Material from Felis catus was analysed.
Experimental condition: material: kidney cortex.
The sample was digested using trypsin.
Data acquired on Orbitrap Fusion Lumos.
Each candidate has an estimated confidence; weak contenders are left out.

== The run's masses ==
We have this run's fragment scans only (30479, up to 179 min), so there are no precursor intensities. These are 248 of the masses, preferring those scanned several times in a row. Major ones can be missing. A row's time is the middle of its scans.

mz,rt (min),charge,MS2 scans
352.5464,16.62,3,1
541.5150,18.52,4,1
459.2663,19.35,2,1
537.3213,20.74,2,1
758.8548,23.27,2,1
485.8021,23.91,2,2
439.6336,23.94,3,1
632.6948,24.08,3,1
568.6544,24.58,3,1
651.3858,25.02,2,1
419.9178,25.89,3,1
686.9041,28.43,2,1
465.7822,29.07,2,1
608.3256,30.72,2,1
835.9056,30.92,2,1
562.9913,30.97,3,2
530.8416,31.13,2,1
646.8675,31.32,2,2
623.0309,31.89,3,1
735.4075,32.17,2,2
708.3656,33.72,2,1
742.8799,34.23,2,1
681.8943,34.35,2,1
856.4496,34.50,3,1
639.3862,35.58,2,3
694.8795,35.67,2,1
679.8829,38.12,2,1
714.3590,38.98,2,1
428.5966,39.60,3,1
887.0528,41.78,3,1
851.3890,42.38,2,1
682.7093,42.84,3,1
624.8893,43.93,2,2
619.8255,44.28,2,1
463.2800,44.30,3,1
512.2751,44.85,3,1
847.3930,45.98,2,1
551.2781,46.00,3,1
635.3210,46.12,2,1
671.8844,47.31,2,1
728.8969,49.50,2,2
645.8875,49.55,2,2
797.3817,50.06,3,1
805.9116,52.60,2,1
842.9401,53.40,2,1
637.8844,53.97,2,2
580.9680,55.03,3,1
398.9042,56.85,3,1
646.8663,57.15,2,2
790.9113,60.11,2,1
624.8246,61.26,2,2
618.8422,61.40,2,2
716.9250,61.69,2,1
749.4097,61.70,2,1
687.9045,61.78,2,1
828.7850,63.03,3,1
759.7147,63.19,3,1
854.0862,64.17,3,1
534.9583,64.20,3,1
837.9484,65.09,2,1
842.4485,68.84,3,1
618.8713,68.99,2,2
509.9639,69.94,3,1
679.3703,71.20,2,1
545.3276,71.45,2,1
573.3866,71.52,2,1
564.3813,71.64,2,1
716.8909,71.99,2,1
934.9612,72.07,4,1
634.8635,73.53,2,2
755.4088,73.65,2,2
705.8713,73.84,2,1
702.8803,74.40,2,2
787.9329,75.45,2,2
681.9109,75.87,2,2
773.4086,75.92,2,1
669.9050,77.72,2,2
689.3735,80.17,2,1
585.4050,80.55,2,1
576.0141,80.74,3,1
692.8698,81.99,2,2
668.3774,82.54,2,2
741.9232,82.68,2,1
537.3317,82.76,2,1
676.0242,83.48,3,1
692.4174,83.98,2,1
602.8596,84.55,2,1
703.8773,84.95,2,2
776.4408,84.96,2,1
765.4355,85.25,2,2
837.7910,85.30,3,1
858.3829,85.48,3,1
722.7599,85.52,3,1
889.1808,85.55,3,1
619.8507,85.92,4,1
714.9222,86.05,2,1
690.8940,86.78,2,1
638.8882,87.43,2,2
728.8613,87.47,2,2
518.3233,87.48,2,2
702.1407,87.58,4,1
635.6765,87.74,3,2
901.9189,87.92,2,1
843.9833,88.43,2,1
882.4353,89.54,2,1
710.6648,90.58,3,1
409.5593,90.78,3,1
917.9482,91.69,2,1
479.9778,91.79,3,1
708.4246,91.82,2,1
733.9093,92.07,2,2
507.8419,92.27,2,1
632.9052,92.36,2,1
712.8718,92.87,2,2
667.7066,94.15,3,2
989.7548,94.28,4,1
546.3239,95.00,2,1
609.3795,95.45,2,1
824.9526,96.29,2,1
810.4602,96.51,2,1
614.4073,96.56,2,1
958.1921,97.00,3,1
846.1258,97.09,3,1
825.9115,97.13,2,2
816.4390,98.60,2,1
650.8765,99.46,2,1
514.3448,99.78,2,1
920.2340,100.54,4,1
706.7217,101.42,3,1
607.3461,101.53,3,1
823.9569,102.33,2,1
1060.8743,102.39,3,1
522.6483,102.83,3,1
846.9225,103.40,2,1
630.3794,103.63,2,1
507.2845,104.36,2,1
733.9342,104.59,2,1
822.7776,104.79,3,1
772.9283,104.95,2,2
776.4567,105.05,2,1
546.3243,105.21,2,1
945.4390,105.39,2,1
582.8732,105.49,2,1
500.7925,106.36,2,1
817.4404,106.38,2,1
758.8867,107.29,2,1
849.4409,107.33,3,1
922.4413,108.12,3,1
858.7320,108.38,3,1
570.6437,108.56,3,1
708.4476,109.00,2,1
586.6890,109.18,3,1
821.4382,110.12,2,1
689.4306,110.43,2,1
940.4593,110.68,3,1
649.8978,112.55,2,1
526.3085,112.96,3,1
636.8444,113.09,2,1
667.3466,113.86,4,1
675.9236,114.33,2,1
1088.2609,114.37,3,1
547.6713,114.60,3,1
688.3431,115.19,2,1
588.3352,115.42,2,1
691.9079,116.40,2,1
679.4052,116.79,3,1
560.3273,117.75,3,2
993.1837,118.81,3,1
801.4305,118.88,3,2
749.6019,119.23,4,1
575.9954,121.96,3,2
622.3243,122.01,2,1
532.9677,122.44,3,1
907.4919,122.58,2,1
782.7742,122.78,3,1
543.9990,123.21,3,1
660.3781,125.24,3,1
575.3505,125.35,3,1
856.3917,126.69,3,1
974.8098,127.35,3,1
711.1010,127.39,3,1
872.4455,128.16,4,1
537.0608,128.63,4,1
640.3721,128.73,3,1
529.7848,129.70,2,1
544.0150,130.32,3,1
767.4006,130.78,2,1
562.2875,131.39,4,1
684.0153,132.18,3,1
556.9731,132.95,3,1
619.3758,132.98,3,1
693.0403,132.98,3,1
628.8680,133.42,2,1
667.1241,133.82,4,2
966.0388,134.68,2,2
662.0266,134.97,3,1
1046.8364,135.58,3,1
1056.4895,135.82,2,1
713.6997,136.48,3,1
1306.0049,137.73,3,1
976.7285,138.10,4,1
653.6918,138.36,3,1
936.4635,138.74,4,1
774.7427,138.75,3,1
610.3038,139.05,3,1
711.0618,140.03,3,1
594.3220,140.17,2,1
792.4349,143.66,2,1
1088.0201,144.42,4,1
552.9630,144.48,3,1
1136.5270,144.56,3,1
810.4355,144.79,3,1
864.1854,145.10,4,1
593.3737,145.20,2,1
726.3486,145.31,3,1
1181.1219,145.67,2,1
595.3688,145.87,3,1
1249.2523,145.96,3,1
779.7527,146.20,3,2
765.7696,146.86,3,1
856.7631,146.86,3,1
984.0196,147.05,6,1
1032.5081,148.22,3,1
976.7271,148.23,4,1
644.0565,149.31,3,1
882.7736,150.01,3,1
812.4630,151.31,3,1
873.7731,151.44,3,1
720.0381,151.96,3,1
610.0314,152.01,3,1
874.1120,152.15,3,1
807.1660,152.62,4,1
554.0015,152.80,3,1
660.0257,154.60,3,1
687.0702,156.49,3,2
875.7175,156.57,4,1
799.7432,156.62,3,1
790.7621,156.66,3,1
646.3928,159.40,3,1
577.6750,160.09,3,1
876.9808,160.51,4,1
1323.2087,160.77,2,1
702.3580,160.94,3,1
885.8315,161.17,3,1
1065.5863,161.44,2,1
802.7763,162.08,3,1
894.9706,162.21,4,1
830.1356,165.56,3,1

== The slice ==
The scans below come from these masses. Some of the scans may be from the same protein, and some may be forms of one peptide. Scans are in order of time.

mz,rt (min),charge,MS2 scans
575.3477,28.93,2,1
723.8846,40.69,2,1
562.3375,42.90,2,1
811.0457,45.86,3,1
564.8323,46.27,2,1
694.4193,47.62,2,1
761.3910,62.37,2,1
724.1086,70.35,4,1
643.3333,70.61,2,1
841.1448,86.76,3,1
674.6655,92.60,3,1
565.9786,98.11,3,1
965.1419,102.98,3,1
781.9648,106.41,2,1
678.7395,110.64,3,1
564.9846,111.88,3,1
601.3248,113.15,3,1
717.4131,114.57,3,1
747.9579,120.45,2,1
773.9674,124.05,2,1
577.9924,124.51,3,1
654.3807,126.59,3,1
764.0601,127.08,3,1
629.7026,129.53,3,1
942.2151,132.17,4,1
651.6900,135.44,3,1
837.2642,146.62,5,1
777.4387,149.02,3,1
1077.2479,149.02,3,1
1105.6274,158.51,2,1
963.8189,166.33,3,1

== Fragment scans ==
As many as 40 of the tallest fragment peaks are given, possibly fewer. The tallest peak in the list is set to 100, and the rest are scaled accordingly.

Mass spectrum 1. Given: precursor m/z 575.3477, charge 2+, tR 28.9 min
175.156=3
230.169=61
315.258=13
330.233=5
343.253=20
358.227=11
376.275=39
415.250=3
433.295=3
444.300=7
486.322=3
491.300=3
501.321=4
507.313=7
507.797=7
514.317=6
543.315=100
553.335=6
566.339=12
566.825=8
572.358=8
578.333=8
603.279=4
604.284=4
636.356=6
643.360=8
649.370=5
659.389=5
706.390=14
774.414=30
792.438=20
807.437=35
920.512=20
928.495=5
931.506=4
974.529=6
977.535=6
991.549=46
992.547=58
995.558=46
Interpreted peaks: y1 (376.28); y2 (491.30); y3 (578.33); y4 (649.37); y5 (706.39); y6 (807.44); b1 (343.25); b2 (444.30); b3 (501.32); b4 (572.36); b5 (659.39); b6 (774.41); a1 (315.26); parent-18(2+) (566.34); whole tag (230.17)
Possible identities:
#1 [TMT6plex]-LTGASDK[TMT6plex]	99%

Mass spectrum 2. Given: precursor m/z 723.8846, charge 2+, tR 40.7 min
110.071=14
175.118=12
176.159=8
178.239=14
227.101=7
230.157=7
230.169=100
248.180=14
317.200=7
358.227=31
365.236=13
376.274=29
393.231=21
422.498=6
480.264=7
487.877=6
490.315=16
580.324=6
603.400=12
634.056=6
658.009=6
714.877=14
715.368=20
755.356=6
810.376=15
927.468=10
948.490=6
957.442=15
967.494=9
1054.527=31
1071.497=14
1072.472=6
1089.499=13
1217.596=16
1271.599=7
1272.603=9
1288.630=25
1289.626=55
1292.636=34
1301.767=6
Interpreted peaks: y1 (376.27); y2 (490.32); y6 (967.49); y7 (1054.53); b1 (393.23); b2 (480.26); b5 (810.38); b6 (957.44); b7 (1071.50); a1 (365.24); a3 (580.32); parent-18(2+) (714.88); parent-17(2+) (715.37); whole tag (230.17)
Possible identities:
#1 [TMT6plex]-YSQDSFNK[TMT6plex]	98%

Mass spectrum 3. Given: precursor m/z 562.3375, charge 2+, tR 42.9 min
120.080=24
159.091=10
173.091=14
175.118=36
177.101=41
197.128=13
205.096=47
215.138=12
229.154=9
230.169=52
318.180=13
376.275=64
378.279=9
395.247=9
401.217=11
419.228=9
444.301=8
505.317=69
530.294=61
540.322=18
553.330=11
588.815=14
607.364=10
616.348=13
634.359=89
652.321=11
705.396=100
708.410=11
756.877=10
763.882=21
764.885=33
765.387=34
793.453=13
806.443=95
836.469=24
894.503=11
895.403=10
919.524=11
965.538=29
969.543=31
Interpreted peaks: y1 (175.12); y6 (793.45); b2 (444.30); b3 (607.36); b4 (708.41); b5 (836.47); parent-18(2+) (553.33); whole tag (230.17)
Possible identities:
#1 [TMT6plex]-TLYTQIR	90%

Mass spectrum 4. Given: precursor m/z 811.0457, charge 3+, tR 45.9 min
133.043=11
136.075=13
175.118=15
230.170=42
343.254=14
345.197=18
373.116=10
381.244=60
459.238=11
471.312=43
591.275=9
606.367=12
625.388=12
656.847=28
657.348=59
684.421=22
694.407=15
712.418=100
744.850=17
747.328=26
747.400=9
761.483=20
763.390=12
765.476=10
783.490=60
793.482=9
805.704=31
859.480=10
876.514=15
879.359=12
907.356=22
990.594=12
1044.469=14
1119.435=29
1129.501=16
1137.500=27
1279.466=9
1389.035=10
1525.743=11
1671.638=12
Interpreted peaks: y1 (175.12); y5 (761.48); y5(2+) (381.24); y6 (876.51); y9(2+) (656.85); b1 (345.20); b2 (459.24); b4 (747.33); b5 (907.36); b7 (1119.44); b8 (1279.47); y6-17 (859.48); a3 (591.28); a5 (879.36); internal C[Carbamidomethyl]PD (373.12); imm C(cam) (133.04); imm Y (136.08); whole tag (230.17)
Possible identities:
#1 [TMT6plex]-DNC[Carbamidomethyl]QC[Carbamidomethyl]PDC[Carbamidomethyl]YLDSAK[TMT6plex]AR	99%

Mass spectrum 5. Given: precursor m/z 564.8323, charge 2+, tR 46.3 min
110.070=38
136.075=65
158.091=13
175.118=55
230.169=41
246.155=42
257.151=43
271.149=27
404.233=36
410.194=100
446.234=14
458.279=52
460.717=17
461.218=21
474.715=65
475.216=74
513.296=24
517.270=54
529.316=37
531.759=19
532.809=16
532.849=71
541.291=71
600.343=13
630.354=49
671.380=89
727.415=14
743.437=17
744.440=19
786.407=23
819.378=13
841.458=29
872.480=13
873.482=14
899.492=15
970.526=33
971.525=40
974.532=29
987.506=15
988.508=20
Interpreted peaks: y1 (175.12); y5 (600.34); y6 (671.38); y7 (786.41); b2 (458.28); b3 (529.32); b5 (727.42); b6 (841.46); y1-17 (158.09); whole tag (230.17)
Possible identities:
#1 [TMT6plex]-LDAPTNLR	99%
Apparently also in the isolation window: [TMT6plex]-SSHYDELLAAEAR/3 at m/z 564.29, with y2 (246.16); b2 (404.23); y4 (446.23); y5 (517.27); b3 (541.29); y6 (630.35); y7 (743.44); b5 (819.38); y8 (872.48); y9 (987.51)

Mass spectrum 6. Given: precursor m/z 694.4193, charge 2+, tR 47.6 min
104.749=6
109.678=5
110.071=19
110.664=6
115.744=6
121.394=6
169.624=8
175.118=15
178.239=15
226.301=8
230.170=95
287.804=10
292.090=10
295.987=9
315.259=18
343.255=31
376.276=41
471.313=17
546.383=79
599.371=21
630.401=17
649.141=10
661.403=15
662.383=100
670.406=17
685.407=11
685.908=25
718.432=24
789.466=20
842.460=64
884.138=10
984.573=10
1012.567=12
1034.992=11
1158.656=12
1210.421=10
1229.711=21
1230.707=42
Interpreted peaks: y1 (376.28); y3 (546.38); y4 (661.40); y5 (718.43); y6 (789.47); b1 (343.26); b2 (471.31); b3 (599.37); b4 (670.41); b6 (842.46); b8 (1012.57); a1 (315.26); a8 (984.57); parent-18(2+) (685.41); parent-17(2+) (685.91); whole tag (230.17)
Possible identities:
#1 [TMT6plex]-LQQAGDGLK[TMT6plex]	99%

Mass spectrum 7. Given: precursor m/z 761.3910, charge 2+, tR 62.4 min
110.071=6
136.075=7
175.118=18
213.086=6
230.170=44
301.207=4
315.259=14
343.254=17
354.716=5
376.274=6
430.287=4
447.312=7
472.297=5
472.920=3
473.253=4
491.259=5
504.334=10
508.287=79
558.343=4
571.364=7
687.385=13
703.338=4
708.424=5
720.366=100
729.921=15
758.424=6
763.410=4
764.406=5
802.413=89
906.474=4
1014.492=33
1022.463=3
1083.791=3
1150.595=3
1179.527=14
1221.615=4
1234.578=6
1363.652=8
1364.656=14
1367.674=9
Interpreted peaks: y1 (175.12); y4 (508.29); y6 (720.37); y10 (1179.53); b1 (343.25); b2 (430.29); b3 (558.34); b4 (687.39); b5 (802.41); b7 (1014.49); b9 (1234.58); y4-17 (491.26); y6-17 (703.34); a1 (315.26); internal DP (213.09); imm Y (136.08); whole tag (230.17)
Possible identities:
#1 [TMT6plex]-LSQEDPDYGLR	99%

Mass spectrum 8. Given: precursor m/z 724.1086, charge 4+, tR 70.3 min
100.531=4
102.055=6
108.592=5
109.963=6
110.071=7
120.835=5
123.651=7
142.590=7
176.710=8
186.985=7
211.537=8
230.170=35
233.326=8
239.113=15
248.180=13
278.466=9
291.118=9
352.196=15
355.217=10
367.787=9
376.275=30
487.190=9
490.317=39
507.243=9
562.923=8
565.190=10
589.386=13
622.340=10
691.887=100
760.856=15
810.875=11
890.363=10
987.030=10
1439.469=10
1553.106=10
Interpreted peaks: y1 (376.28); y2 (490.32); y3 (589.39); b11(2+) (760.86); imm E (102.06); imm H (110.07); whole tag (230.17)
Possible identities:
#1 [TMT6plex]-THIMPTEFSSC[Carbamidomethyl]PLNSDEEVNK[TMT6plex]	90%

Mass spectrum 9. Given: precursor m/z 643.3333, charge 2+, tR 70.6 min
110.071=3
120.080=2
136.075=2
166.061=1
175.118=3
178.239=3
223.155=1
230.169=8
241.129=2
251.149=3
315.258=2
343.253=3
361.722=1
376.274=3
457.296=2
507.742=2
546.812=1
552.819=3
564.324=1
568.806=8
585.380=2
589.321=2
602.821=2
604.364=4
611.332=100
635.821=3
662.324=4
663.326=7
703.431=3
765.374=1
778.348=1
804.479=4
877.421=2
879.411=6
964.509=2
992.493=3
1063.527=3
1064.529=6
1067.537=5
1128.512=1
Interpreted peaks: y1 (175.12); b1 (343.25); b2 (457.30); b3 (604.36); b4 (703.43); b5 (804.48); b6 (964.51); y7-64 (879.41); a1 (315.26); parent-64(2+) (611.33); imm F (120.08); whole tag (230.17)
Possible identities:
#1 [TMT6plex]-LNFVTC[Carbamidomethyl]M[Oxidation]R	90%

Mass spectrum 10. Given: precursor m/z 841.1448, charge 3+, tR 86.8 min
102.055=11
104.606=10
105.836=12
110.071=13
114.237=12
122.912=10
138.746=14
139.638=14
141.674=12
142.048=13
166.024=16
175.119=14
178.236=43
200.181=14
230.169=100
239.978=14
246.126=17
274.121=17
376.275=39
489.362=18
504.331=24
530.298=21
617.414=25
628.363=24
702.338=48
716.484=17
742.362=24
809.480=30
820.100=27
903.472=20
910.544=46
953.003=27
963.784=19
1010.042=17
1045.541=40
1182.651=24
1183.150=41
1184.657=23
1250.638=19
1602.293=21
Interpreted peaks: y1 (376.28); y2 (504.33); y3 (617.41); y4 (716.48); y13(2+) (910.54); b4 (702.34); b7(2+) (628.36); b13(2+) (903.47); b14(2+) (953.00); imm H (110.07); whole tag (230.17)
Possible identities:
#1 [TMT6plex]-HYGDK[TMT6plex]PVGMGGTFVIQK[TMT6plex]	90%

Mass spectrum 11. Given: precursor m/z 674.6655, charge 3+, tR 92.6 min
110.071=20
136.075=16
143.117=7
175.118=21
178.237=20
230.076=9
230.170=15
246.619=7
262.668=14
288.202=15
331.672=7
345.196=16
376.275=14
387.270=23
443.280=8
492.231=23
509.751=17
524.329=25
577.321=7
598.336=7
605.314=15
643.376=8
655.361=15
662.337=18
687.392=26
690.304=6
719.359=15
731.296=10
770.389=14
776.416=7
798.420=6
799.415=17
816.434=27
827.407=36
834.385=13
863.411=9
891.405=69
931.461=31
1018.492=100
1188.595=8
Interpreted peaks: y1 (175.12); y2 (288.20); y3 (387.27); y4 (524.33); y4(2+) (262.67); y5 (687.39); y6 (816.43); y7 (931.46); y8 (1018.49); y8(2+) (509.75); y10 (1188.60); b1 (345.20); b2 (492.23); b3 (605.31); b4 (662.34); b5 (719.36); b6 (834.39); b7 (891.41); y6-18 (798.42); y6-17 (799.42); b4-64 (598.34); b5-64 (655.36); b6-64 (770.39); b7-64 (827.41); a3 (577.32); a7 (863.41); internal GGN[Deamidated] (230.08); imm H (110.07); imm Y (136.08); whole tag (230.17)
Possible identities:
#1 [TMT6plex]-DM[Oxidation]LGGN[Deamidated]GISDEYHVIR	99%

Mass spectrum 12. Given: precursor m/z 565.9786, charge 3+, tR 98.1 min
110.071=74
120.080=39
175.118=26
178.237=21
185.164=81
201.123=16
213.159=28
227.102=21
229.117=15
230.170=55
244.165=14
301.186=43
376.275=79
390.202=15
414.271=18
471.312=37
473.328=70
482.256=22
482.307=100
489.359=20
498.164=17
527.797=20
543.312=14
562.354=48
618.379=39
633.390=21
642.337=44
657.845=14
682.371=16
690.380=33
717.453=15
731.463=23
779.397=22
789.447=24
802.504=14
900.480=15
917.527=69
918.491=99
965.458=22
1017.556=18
Interpreted peaks: y1 (175.12); y4 (482.31); y5 (642.34); y6 (779.40); y6(2+) (390.20); y8 (965.46); b2 (471.31); b3 (618.38); b4 (731.46); b5 (802.50); b6 (917.53); b7(2+) (527.80); imm H (110.07); imm F (120.08); whole tag (230.17)
Possible identities:
#1 [TMT6plex]-LQFIADHC[Carbamidomethyl]PPLR	99%

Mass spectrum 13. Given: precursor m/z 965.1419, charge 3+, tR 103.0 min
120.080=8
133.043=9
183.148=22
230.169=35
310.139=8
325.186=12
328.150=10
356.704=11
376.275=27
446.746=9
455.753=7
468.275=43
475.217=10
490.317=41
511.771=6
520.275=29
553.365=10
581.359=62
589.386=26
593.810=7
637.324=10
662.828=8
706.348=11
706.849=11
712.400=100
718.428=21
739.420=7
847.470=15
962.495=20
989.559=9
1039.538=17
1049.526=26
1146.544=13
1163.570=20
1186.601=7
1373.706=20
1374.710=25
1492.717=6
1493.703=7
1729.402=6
Same neutral mass as scan 8, in a different charge state, but 33 min later. Shared peaks include that scan's y1, y2 and y3.
Interpreted peaks: y1 (376.28); y2 (490.32); y3 (589.39); y4 (718.43); y5 (847.47); y6 (962.50); y7 (1049.53); y8 (1163.57); y10 (1373.71); b2 (468.28); b3 (581.36); b4 (712.40); b4(2+) (356.70); b6(2+) (455.75); b7 (1039.54); b7(2+) (520.28); b8 (1186.60); b8(2+) (593.81); b9(2+) (637.32); y8-17 (1146.54); b6-18(2+) (446.75); a3 (553.37); internal PTE-18 (310.14); internal PLN (325.19); internal PTE (328.15); internal PTEF (475.22); imm F (120.08); imm C(cam) (133.04); whole tag (230.17); y10 isotope (1374.71)
Possible identities:
#1 [TMT6plex]-THIMPTEFSSC[Carbamidomethyl]PLNSDEEVNK[TMT6plex]	99%

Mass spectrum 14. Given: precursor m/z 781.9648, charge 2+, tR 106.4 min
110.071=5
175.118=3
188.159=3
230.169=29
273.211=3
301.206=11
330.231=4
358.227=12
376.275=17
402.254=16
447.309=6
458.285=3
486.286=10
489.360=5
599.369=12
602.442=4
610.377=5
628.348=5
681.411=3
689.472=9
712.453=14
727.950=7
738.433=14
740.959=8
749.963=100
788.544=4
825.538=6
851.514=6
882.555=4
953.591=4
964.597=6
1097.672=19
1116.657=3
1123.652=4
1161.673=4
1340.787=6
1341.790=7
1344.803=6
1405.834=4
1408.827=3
Interpreted peaks: y1 (376.28); y2 (489.36); y3 (602.44); y4 (689.47); y5 (788.54); y8 (1161.67); b1 (301.21); b2 (402.25); b4 (628.35); y8-64 (1097.67); b9-64 (1123.65); a1 (273.21); parent-64(2+) (749.96); whole tag (230.17)
Possible identities:
#1 [TMT6plex]-ATPEM[Oxidation]VSLLK[TMT6plex]	99%

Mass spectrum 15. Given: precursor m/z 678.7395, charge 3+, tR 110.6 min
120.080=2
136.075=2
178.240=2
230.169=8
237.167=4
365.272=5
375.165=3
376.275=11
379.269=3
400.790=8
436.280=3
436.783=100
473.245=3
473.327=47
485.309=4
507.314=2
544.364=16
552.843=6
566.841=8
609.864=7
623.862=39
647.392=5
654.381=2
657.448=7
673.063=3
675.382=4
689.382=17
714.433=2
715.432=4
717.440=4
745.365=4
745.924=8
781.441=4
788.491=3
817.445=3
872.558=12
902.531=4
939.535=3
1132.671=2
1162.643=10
Interpreted peaks: y1 (376.28); y2 (473.33); y2(2+) (237.17); y3 (544.36); y4 (657.45); y5 (788.49); y6 (902.53); y8 (1162.64); b3(2+) (379.27); b4 (872.56); b4(2+) (436.78); b5(2+) (485.31); b6 (1132.67); b6(2+) (566.84); b7(2+) (623.86); b8(2+) (689.38); b9(2+) (745.92); b10(2+) (781.44); parent-17(3+) (673.06); internal PYN (375.17); imm Y (136.08); whole tag (230.17)
Possible identities:
#1 [TMT6plex]-K[TMT6plex]GLDPYNMLAPK[TMT6plex]	99%

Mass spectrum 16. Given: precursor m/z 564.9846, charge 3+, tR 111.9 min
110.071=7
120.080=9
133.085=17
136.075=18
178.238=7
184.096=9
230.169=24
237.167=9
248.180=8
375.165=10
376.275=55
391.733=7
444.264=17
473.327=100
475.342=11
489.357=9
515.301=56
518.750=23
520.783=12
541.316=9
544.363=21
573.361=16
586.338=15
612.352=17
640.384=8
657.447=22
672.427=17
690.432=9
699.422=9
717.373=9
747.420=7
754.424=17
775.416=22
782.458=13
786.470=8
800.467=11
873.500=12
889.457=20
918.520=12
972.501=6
Compared with scan 15, this peptide measures about 341.26 Da lighter. Recurring here: scan 15's y1, y2, y2(2+), y3 and y4.
Interpreted peaks: y1 (376.28); y2 (473.33); y2(2+) (237.17); y3 (544.36); y4 (657.45); y6 (918.52); b3 (515.30); b4 (612.35); b5 (775.42); b6 (889.46); b7-64 (972.50); a5 (747.42); internal PYN (375.17); imm Y (136.08); whole tag (230.17)
Possible identities:
#1 [TMT6plex]-GLDPYNM[Oxidation]LAPK[TMT6plex]	99%

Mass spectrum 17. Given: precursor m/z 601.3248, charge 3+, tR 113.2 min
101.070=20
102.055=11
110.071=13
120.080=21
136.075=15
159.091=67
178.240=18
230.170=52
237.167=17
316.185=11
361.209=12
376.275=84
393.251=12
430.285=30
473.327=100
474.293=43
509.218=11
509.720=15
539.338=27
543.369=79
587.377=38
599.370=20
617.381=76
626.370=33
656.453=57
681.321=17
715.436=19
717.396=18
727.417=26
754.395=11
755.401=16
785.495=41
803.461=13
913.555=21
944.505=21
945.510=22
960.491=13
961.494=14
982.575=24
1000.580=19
Interpreted peaks: y1 (376.28); y2 (539.34); y3 (626.37); y4 (727.42); b1 (361.21); b2 (474.29); b3 (587.38); b4 (715.44); b6 (944.51); imm Q (101.07); imm Y (136.08); whole tag (230.17); b6 isotope (945.51)
Possible identities:
#1 [TMT6plex]-MLIQNDMTSYK[TMT6plex]	99%

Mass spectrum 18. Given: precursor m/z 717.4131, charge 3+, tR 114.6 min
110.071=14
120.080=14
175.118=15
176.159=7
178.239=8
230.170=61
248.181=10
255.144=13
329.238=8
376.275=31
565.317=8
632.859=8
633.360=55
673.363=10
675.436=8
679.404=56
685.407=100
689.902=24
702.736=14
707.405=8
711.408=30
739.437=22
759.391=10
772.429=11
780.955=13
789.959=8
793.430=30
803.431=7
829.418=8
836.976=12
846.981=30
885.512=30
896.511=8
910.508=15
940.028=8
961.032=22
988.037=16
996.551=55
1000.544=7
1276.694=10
Interpreted peaks: y1 (175.12); y6 (673.36); y7 (772.43); y8 (885.51); y9 (1000.54); y10(2+) (679.40); y13(2+) (836.98); y14(2+) (910.51); b3 (565.32); b5 (793.43); b7(2+) (633.36); b8(2+) (689.90); b9(2+) (739.44); b10(2+) (789.96); b11(2+) (846.98); b12(2+) (896.51); b13(2+) (940.03); y2-17 (255.14); b10-18(2+) (780.96); parent-18(3+) (711.41); imm F (120.08); whole tag (230.17)
Possible identities:
#1 [TMT6plex]-TFSLDK[TMT6plex]DIVTNVSPR	99%

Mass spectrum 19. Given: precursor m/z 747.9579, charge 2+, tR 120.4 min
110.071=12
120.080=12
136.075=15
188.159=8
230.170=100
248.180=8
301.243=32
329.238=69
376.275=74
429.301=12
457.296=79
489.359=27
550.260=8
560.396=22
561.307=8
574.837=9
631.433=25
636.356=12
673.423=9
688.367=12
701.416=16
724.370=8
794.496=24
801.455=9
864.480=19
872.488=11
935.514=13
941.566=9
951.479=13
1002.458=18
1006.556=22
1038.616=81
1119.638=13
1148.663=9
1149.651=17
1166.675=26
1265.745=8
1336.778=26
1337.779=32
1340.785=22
Interpreted peaks: y1 (376.28); y2 (489.36); y3 (560.40); y4 (631.43); y5 (794.50); y6 (941.57); y7 (1038.62); y8 (1166.68); b1 (329.24); b2 (457.30); b4 (701.42); b5 (864.48); b6 (935.51); b7 (1006.56); b8 (1119.64); y8-17 (1149.65); a1 (301.24); a2 (429.30); a4 (673.42); imm F (120.08); imm Y (136.08); whole tag (230.17)
Possible identities:
#1 [TMT6plex]-VQPFYAALK[TMT6plex]	99%

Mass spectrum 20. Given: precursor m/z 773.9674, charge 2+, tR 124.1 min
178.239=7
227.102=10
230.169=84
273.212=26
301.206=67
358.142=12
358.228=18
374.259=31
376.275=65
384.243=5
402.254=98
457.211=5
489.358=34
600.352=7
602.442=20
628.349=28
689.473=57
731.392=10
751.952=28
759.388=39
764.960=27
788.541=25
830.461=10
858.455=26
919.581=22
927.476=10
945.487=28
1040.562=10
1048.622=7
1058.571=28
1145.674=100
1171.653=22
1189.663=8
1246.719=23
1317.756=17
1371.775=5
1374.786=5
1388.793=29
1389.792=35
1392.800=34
Against scan 14, the neutral mass is about 15.99 Da lighter. The peaks in common include scan 14's b1, b2, b4, y1, y2, y3, y4 and y5. Shifted by that mass: scan 14's y8 to 1145.67.
Interpreted peaks: y1 (376.28); y2 (489.36); y3 (602.44); y4 (689.47); y5 (788.54); y6 (919.58); y7 (1048.62); y8 (1145.67); y9 (1246.72); b1 (301.21); b2 (402.25); b4 (628.35); b5 (759.39); b6 (858.46); b7 (945.49); b8 (1058.57); b9 (1171.65); b2-18 (384.24); b7-18 (927.48); b8-18 (1040.56); a1 (273.21); a2 (374.26); a4 (600.35); a5 (731.39); a6 (830.46); parent-18(2+) (764.96); internal PE (227.10); internal PEM (358.14); internal PEMV (457.21); whole tag (230.17)
Possible identities:
#1 [TMT6plex]-ATPEMVSLLK[TMT6plex]	99%

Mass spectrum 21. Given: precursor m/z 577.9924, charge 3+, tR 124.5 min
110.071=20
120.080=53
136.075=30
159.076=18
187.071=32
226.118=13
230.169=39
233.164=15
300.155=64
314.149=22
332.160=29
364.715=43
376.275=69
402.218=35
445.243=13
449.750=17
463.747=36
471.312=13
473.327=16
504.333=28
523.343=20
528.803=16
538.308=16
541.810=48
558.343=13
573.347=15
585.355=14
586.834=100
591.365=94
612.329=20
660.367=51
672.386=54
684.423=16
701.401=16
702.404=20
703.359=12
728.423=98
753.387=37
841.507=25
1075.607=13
Interpreted peaks: y1 (376.28); y2 (504.33); y3 (591.37); y4 (728.42); y4(2+) (364.72); y5 (841.51); y7 (1075.61); y7(2+) (538.31); y8(2+) (586.83); y9(2+) (660.37); b2 (187.07); b3 (300.16); a2 (159.08); internal FPS-18 (314.15); internal FPS (332.16); internal LFPS (445.24); imm H (110.07); imm F (120.08); whole tag (230.17)
Possible identities:
#1 DAILFPSFIHSQK[TMT6plex]	85%
#2 DALLFPSFIHSQK[TMT6plex]	15%
I/L variants: identical fragment masses.

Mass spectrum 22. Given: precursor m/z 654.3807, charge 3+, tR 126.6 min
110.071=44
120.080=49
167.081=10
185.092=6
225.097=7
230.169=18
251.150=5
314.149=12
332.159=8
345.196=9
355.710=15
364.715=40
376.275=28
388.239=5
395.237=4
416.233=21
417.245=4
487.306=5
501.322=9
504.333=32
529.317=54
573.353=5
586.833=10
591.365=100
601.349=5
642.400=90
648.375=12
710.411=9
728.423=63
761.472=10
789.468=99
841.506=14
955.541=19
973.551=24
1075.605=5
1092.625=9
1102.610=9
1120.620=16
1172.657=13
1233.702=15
Interpreted peaks: y1 (376.28); y2 (504.33); y3 (591.37); y4 (728.42); y4(2+) (364.72); y5 (841.51); y7 (1075.61); y8 (1172.66); y8(2+) (586.83); b1 (345.20); b2 (416.23); b3 (529.32); b4 (642.40); b5 (789.47); b7 (973.55); b8 (1120.62); b9 (1233.70); y2-17 (487.31); y3-18 (573.35); y4-18 (710.41); y4-18(2+) (355.71); b7-18 (955.54); b8-18 (1102.61); a2 (388.24); a3 (501.32); a5 (761.47); a8 (1092.63); parent-18(3+) (648.38); internal PS-18 (167.08); internal PS (185.09); internal HS (225.10); internal IH (251.15); internal FPS-18 (314.15); internal FPS (332.16); imm H (110.07); imm F (120.08); whole tag (230.17)
Possible identities:
#1 [TMT6plex]-DALLFPSFIHSQK[TMT6plex]	50%
#2 [TMT6plex]-DAILFPSFIHSQK[TMT6plex]	50%
I/L variants: identical fragment masses.

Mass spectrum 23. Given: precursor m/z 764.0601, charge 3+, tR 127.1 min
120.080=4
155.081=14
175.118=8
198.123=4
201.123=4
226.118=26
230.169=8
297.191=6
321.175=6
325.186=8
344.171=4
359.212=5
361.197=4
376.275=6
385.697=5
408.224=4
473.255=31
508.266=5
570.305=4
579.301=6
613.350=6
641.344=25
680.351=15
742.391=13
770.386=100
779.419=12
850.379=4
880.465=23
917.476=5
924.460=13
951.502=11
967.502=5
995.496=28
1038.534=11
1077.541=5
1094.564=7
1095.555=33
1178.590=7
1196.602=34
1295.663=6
Interpreted peaks: y1 (175.12); y2 (361.20); y3 (508.27); y4 (579.30); y5 (680.35); y6 (779.42); y7 (880.47); y8 (951.50); y9 (1038.53); y10 (1095.56); y11 (1196.60); y12 (1295.66); b1 (359.21); b2 (473.26); b3 (570.31); b4 (641.34); b5 (770.39); b7 (924.46); b8 (995.50); b9 (1094.56); y2-17 (344.17); b9-17 (1077.54); b10-17 (1178.59); a4 (613.35); a5 (742.39); a8 (967.50); internal PG (155.08); internal VT (201.12); internal PGA (226.12); internal PGAV (325.19); imm F (120.08); whole tag (230.17)
Possible identities:
#1 [TMT6plex]-ENPAEPGAVTGSATVTAFWR	99%

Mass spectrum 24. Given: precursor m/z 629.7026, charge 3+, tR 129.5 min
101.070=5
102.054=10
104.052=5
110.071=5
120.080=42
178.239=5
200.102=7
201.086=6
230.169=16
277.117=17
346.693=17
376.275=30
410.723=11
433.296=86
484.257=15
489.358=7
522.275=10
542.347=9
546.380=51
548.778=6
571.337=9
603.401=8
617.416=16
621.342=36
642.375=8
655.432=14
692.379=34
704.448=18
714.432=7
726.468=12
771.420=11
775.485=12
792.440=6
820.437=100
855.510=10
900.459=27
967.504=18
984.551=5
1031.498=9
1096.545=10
Interpreted peaks: y1 (376.28); y2 (489.36); y3 (603.40); b3 (542.35); b4 (655.43); b5 (726.47); b6 (855.51); b7 (984.55); y4-17 (714.43); imm Q (101.07); imm E (102.05); whole tag (230.17)
Possible identities:
#1 [TMT6plex]-IQALAEETAQNLK[TMT6plex]	90%

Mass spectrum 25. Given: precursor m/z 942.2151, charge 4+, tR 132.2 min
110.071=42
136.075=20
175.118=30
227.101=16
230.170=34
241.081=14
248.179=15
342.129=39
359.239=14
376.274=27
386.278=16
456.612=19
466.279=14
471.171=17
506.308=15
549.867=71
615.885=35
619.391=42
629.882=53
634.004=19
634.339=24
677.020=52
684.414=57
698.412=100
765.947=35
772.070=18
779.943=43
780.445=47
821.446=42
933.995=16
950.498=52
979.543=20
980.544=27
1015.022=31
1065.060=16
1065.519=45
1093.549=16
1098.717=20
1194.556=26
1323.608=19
Interpreted peaks: nothing assigned
Possible identities: not identified

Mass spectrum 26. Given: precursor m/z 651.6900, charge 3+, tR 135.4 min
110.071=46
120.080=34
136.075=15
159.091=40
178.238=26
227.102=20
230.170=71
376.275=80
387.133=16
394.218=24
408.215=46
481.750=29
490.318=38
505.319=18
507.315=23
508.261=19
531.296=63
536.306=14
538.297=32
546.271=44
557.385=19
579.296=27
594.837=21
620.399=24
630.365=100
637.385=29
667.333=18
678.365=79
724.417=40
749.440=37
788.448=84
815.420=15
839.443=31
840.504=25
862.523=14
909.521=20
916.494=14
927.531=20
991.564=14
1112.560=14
Interpreted peaks: y1 (376.28); y2 (507.32); y3 (620.40); y4 (749.44); y5 (862.52); y6 (991.56); b2 (508.26); b3 (579.30); b4 (678.37); b5 (815.42); b5(2+) (408.22); b6(2+) (481.75); b7(2+) (546.27); b9(2+) (667.33); imm H (110.07); imm F (120.08); imm Y (136.08); whole tag (230.17)
Possible identities:
#1 [TMT6plex]-YDAVHFEIELMK[TMT6plex]	99%

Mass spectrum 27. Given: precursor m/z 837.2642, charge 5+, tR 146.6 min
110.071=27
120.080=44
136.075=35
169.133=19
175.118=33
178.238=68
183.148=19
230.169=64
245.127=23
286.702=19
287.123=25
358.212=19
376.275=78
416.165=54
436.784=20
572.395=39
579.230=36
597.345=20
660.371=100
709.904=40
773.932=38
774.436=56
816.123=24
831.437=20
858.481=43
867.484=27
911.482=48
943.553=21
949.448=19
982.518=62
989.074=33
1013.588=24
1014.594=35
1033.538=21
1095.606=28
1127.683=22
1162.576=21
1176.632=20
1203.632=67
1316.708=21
Interpreted peaks: y1 (376.28); y3 (572.40); y3(2+) (286.70); y8(2+) (597.35); y13(2+) (989.07); b4(2+) (436.78); b8(2+) (660.37); b9(2+) (709.90); b10(2+) (773.93); imm F (120.08); whole tag (230.17); b10(2+) isotope (774.44)
Possible identities:
#1 [TMT6plex]-GLK[TMT6plex]DNFADVQVSVVDC[Carbamidomethyl]PDLTK[TMT6plex]EPFTFPVK[TMT6plex]	90%

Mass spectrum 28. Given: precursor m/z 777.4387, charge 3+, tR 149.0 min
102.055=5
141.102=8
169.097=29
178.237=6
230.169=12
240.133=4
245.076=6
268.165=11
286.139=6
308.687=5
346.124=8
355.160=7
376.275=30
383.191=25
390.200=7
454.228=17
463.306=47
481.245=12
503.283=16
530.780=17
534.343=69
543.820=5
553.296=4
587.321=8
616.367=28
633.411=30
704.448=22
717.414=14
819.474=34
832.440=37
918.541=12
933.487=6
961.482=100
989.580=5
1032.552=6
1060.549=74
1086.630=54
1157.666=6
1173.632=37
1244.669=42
Interpreted peaks: y1 (376.28); y2 (463.31); y3 (534.34); y4 (633.41); y5 (704.45); y6 (819.47); y7 (918.54); y8 (989.58); y9 (1086.63); y9(2+) (543.82); y10 (1157.67); b1 (390.20); b2 (503.28); b3 (616.37); b4 (717.41); b5 (832.44); b6 (961.48); b7 (1060.55); b8 (1173.63); b9 (1244.67); a6 (933.49); a7 (1032.55); internal AP-28 (141.10); internal AP (169.10); internal APA (240.13); internal DE (245.08); internal PAV (268.17); internal AVD (286.14); internal TDE (346.12); internal PAVD (383.19); internal PAVDA (454.23); internal PAVDAV (553.30); imm E (102.06); whole tag (230.17)
Possible identities:
#1 [TMT6plex]-C[Carbamidomethyl]IITDEVLAPAVDAVASK[TMT6plex]	99%

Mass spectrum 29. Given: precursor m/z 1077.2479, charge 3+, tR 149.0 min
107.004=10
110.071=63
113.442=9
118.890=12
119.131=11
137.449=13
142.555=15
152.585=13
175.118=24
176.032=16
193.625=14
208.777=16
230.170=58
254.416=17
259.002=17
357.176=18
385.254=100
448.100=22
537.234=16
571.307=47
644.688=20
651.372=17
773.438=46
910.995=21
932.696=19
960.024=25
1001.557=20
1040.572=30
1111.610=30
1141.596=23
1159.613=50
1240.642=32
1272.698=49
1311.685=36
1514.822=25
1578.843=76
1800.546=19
Interpreted peaks: y1 (175.12); y3 (385.25); y10 (1040.57); y11 (1111.61); y12 (1240.64); y13 (1311.69); y16 (1578.84); b5 (773.44); b7 (1001.56); b9 (1159.61); b10 (1272.70); b12 (1514.82); b16(2+) (960.02); b9-18 (1141.60); imm H (110.07); whole tag (230.17)
Possible identities:
#1 [TMT6plex]-IGPFEVESALIEHPAVAEAAVVSSPDPIR	90%

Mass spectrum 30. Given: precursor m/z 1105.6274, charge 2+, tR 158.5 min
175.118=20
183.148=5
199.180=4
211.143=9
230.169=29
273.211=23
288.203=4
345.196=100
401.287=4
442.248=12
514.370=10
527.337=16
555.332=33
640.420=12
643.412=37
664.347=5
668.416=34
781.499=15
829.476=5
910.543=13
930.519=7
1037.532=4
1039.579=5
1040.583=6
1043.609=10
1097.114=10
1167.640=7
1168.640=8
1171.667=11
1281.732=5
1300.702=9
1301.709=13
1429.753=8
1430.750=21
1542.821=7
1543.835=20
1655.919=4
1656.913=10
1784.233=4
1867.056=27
Interpreted peaks: y1 (175.12); y2 (288.20); y3 (401.29); y4 (514.37); y5 (643.41); y7 (829.48); y8 (930.52); y9 (1043.61); y10 (1171.67); y11 (1300.70); y12 (1429.75); y13 (1542.82); y14 (1655.92); b1 (345.20); b2 (442.25); b3 (555.33); b4 (668.42); b5 (781.50); b6 (910.54); b7 (1039.58); b8 (1167.64); a3 (527.34); a4 (640.42); parent-17(2+) (1097.11); internal PL-28 (183.15); internal PL (211.14); whole tag (230.17); b7 isotope (1040.58); b8 isotope (1168.64); y11 isotope (1301.71)
Possible identities:
#1 [TMT6plex]-DPLLLEEQLTADEILIR	99%

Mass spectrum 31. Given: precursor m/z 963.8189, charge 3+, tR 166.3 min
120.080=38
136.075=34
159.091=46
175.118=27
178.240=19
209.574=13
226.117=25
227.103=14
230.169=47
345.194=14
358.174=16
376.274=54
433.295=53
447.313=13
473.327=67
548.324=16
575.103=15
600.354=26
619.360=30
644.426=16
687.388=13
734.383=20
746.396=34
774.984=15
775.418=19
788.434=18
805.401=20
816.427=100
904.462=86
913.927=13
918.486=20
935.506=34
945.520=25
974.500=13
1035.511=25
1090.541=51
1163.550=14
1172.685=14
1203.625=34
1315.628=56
Interpreted peaks: y1 (175.12); y6 (746.40); y8 (974.50); y11 (1315.63); b5 (775.42); b6 (904.46); b7 (1090.54); b8 (1203.63); imm W (159.09); whole tag (230.17)
Possible identities:
#1 [TMT6plex]-VDLSMEWIQELPEDLDVC[Carbamidomethyl]IAQR as its M+1 isotope	90%

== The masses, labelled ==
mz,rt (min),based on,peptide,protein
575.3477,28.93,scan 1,[TMT6plex]-LTGASDK[TMT6plex],BBOX1
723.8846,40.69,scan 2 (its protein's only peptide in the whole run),[TMT6plex]-YSQDSFNK[TMT6plex],Ras-related protein Rab (A0ABI7XWM5) (rests on one peptide)
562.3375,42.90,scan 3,[TMT6plex]-TLYTQIR,GPS1
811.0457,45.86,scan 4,[TMT6plex]-DNC[Carbamidomethyl]QC[Carbamidomethyl]PDC[Carbamidomethyl]YLDSAK[TMT6plex]AR,BBOX1
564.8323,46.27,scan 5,[TMT6plex]-LDAPTNLR,FN1
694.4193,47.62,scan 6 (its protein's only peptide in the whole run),[TMT6plex]-LQQAGDGLK[TMT6plex],Uncharacterized protein (A0ABI8A4Z5) (rests on one peptide)
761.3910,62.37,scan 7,[TMT6plex]-LSQEDPDYGLR,CAT
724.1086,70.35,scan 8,[TMT6plex]-THIMPTEFSSC[Carbamidomethyl]PLNSDEEVNK[TMT6plex],CD1H11orf54
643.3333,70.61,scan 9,[TMT6plex]-LNFVTC[Carbamidomethyl]M[Oxidation]R,CD1H11orf54
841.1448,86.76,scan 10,[TMT6plex]-HYGDK[TMT6plex]PVGMGGTFVIQK[TMT6plex],CD1H11orf54
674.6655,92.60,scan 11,[TMT6plex]-DM[Oxidation]LGGN[Deamidated]GISDEYHVIR,GCDH
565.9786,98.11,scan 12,[TMT6plex]-LQFIADHC[Carbamidomethyl]PPLR,GPS1
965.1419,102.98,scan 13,[TMT6plex]-THIMPTEFSSC[Carbamidomethyl]PLNSDEEVNK[TMT6plex],CD1H11orf54
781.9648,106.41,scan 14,[TMT6plex]-ATPEM[Oxidation]VSLLK[TMT6plex],GCDH
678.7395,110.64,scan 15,[TMT6plex]-K[TMT6plex]GLDPYNMLAPK[TMT6plex],COX5B
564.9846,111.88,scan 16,[TMT6plex]-GLDPYNM[Oxidation]LAPK[TMT6plex],COX5B
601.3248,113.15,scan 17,[TMT6plex]-MLIQNDMTSYK[TMT6plex],ACSM3
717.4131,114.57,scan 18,[TMT6plex]-TFSLDK[TMT6plex]DIVTNVSPR,DPYD
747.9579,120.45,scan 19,[TMT6plex]-VQPFYAALK[TMT6plex],BBOX1
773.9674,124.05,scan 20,[TMT6plex]-ATPEMVSLLK[TMT6plex],GCDH
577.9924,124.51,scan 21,DAILFPSFIHSQK[TMT6plex],CAT
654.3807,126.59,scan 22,[TMT6plex]-DALLFPSFIHSQK[TMT6plex] (I or L uncertain),CAT
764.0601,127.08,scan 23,[TMT6plex]-ENPAEPGAVTGSATVTAFWR,Aspartate dehydrogenase domain-containing protein (A0ABI8AKY7)
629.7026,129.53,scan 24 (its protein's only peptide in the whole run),[TMT6plex]-IQALAEETAQNLK[TMT6plex],EXOC8 (rests on one peptide)
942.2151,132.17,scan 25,not assigned,-
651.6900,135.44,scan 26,[TMT6plex]-YDAVHFEIELMK[TMT6plex],DPYD
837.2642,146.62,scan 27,[TMT6plex]-GLK[TMT6plex]DNFADVQVSVVDC[Carbamidomethyl]PDLTK[TMT6plex]EPFTFPVK[TMT6plex],CD1H11orf54
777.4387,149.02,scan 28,[TMT6plex]-C[Carbamidomethyl]IITDEVLAPAVDAVASK[TMT6plex],ACSM3
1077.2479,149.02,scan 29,[TMT6plex]-IGPFEVESALIEHPAVAEAAVVSSPDPIR,ACSM3
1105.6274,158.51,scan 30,[TMT6plex]-DPLLLEEQLTADEILIR,GCDH
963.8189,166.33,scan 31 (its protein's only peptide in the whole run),[TMT6plex]-VDLSMEWIQELPEDLDVC[Carbamidomethyl]IAQR as its M+1 isotope,EXOC8 (rests on one peptide)

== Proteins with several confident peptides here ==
- Scans 1, 4 and 19: 3 peptides of gamma-butyrobetaine dioxygenase (BBOX1, A0ABI7XT10). These scans cover residues 36-51, 152-158 and 307-315 of its 387 residues.
- Scans 3 and 12: 2 peptides of PCI domain-containing protein (GPS1, A0ABI7XVV1). These scans cover residues 251-262 and 551-557 of its 678 residues.
- Scans 7, 21 and 22: 3 peptides of Catalase (CAT, A0ABI7Z787). These scans cover residues 207-219 and 303-313 of its 577 residues.
- Scans 8, 9, 10, 13 and 27: 4 peptides of Chromosome 11 open reading frame 54 (CD1H11orf54, A0ABI7XIT2). These scans cover residues 6-34, 165-172, 178-194 and 199-219 of its 298 residues.
- Scans 11, 14, 20 and 30: 3 peptides of Glutaryl-CoA dehydrogenase, mitochondrial (GCDH, A0ABI8ART4). These scans cover residues 52-68, 362-371 and 387-402 of its 438 residues.
- Scans 15 and 16: 2 peptides of Cytochrome c oxidase subunit 5B, mitochondrial (COX5B, A0ABI7XDT4). These scans cover residues 57-68 of its 129 residues.
- Scans 17, 28 and 29: 3 peptides of medium-chain acyl-CoA ligase (ACSM3, A0ABI7Z0V5). These scans cover residues 170-187, 332-342 and 488-516 of its 586 residues.
- Scans 18 and 26: 2 peptides of Dihydropyrimidine dehydrogenase [NADP(+)] (DPYD, A0ABI7YEE6). These scans cover residues 238-249 and 575-589 of its 1045 residues.
- Scans 24 and 31: 2 peptides of Exocyst complex component 8 (EXOC8, A0ABI7XLJ6). These scans cover residues 48-60 and 331-352 of its 726 residues.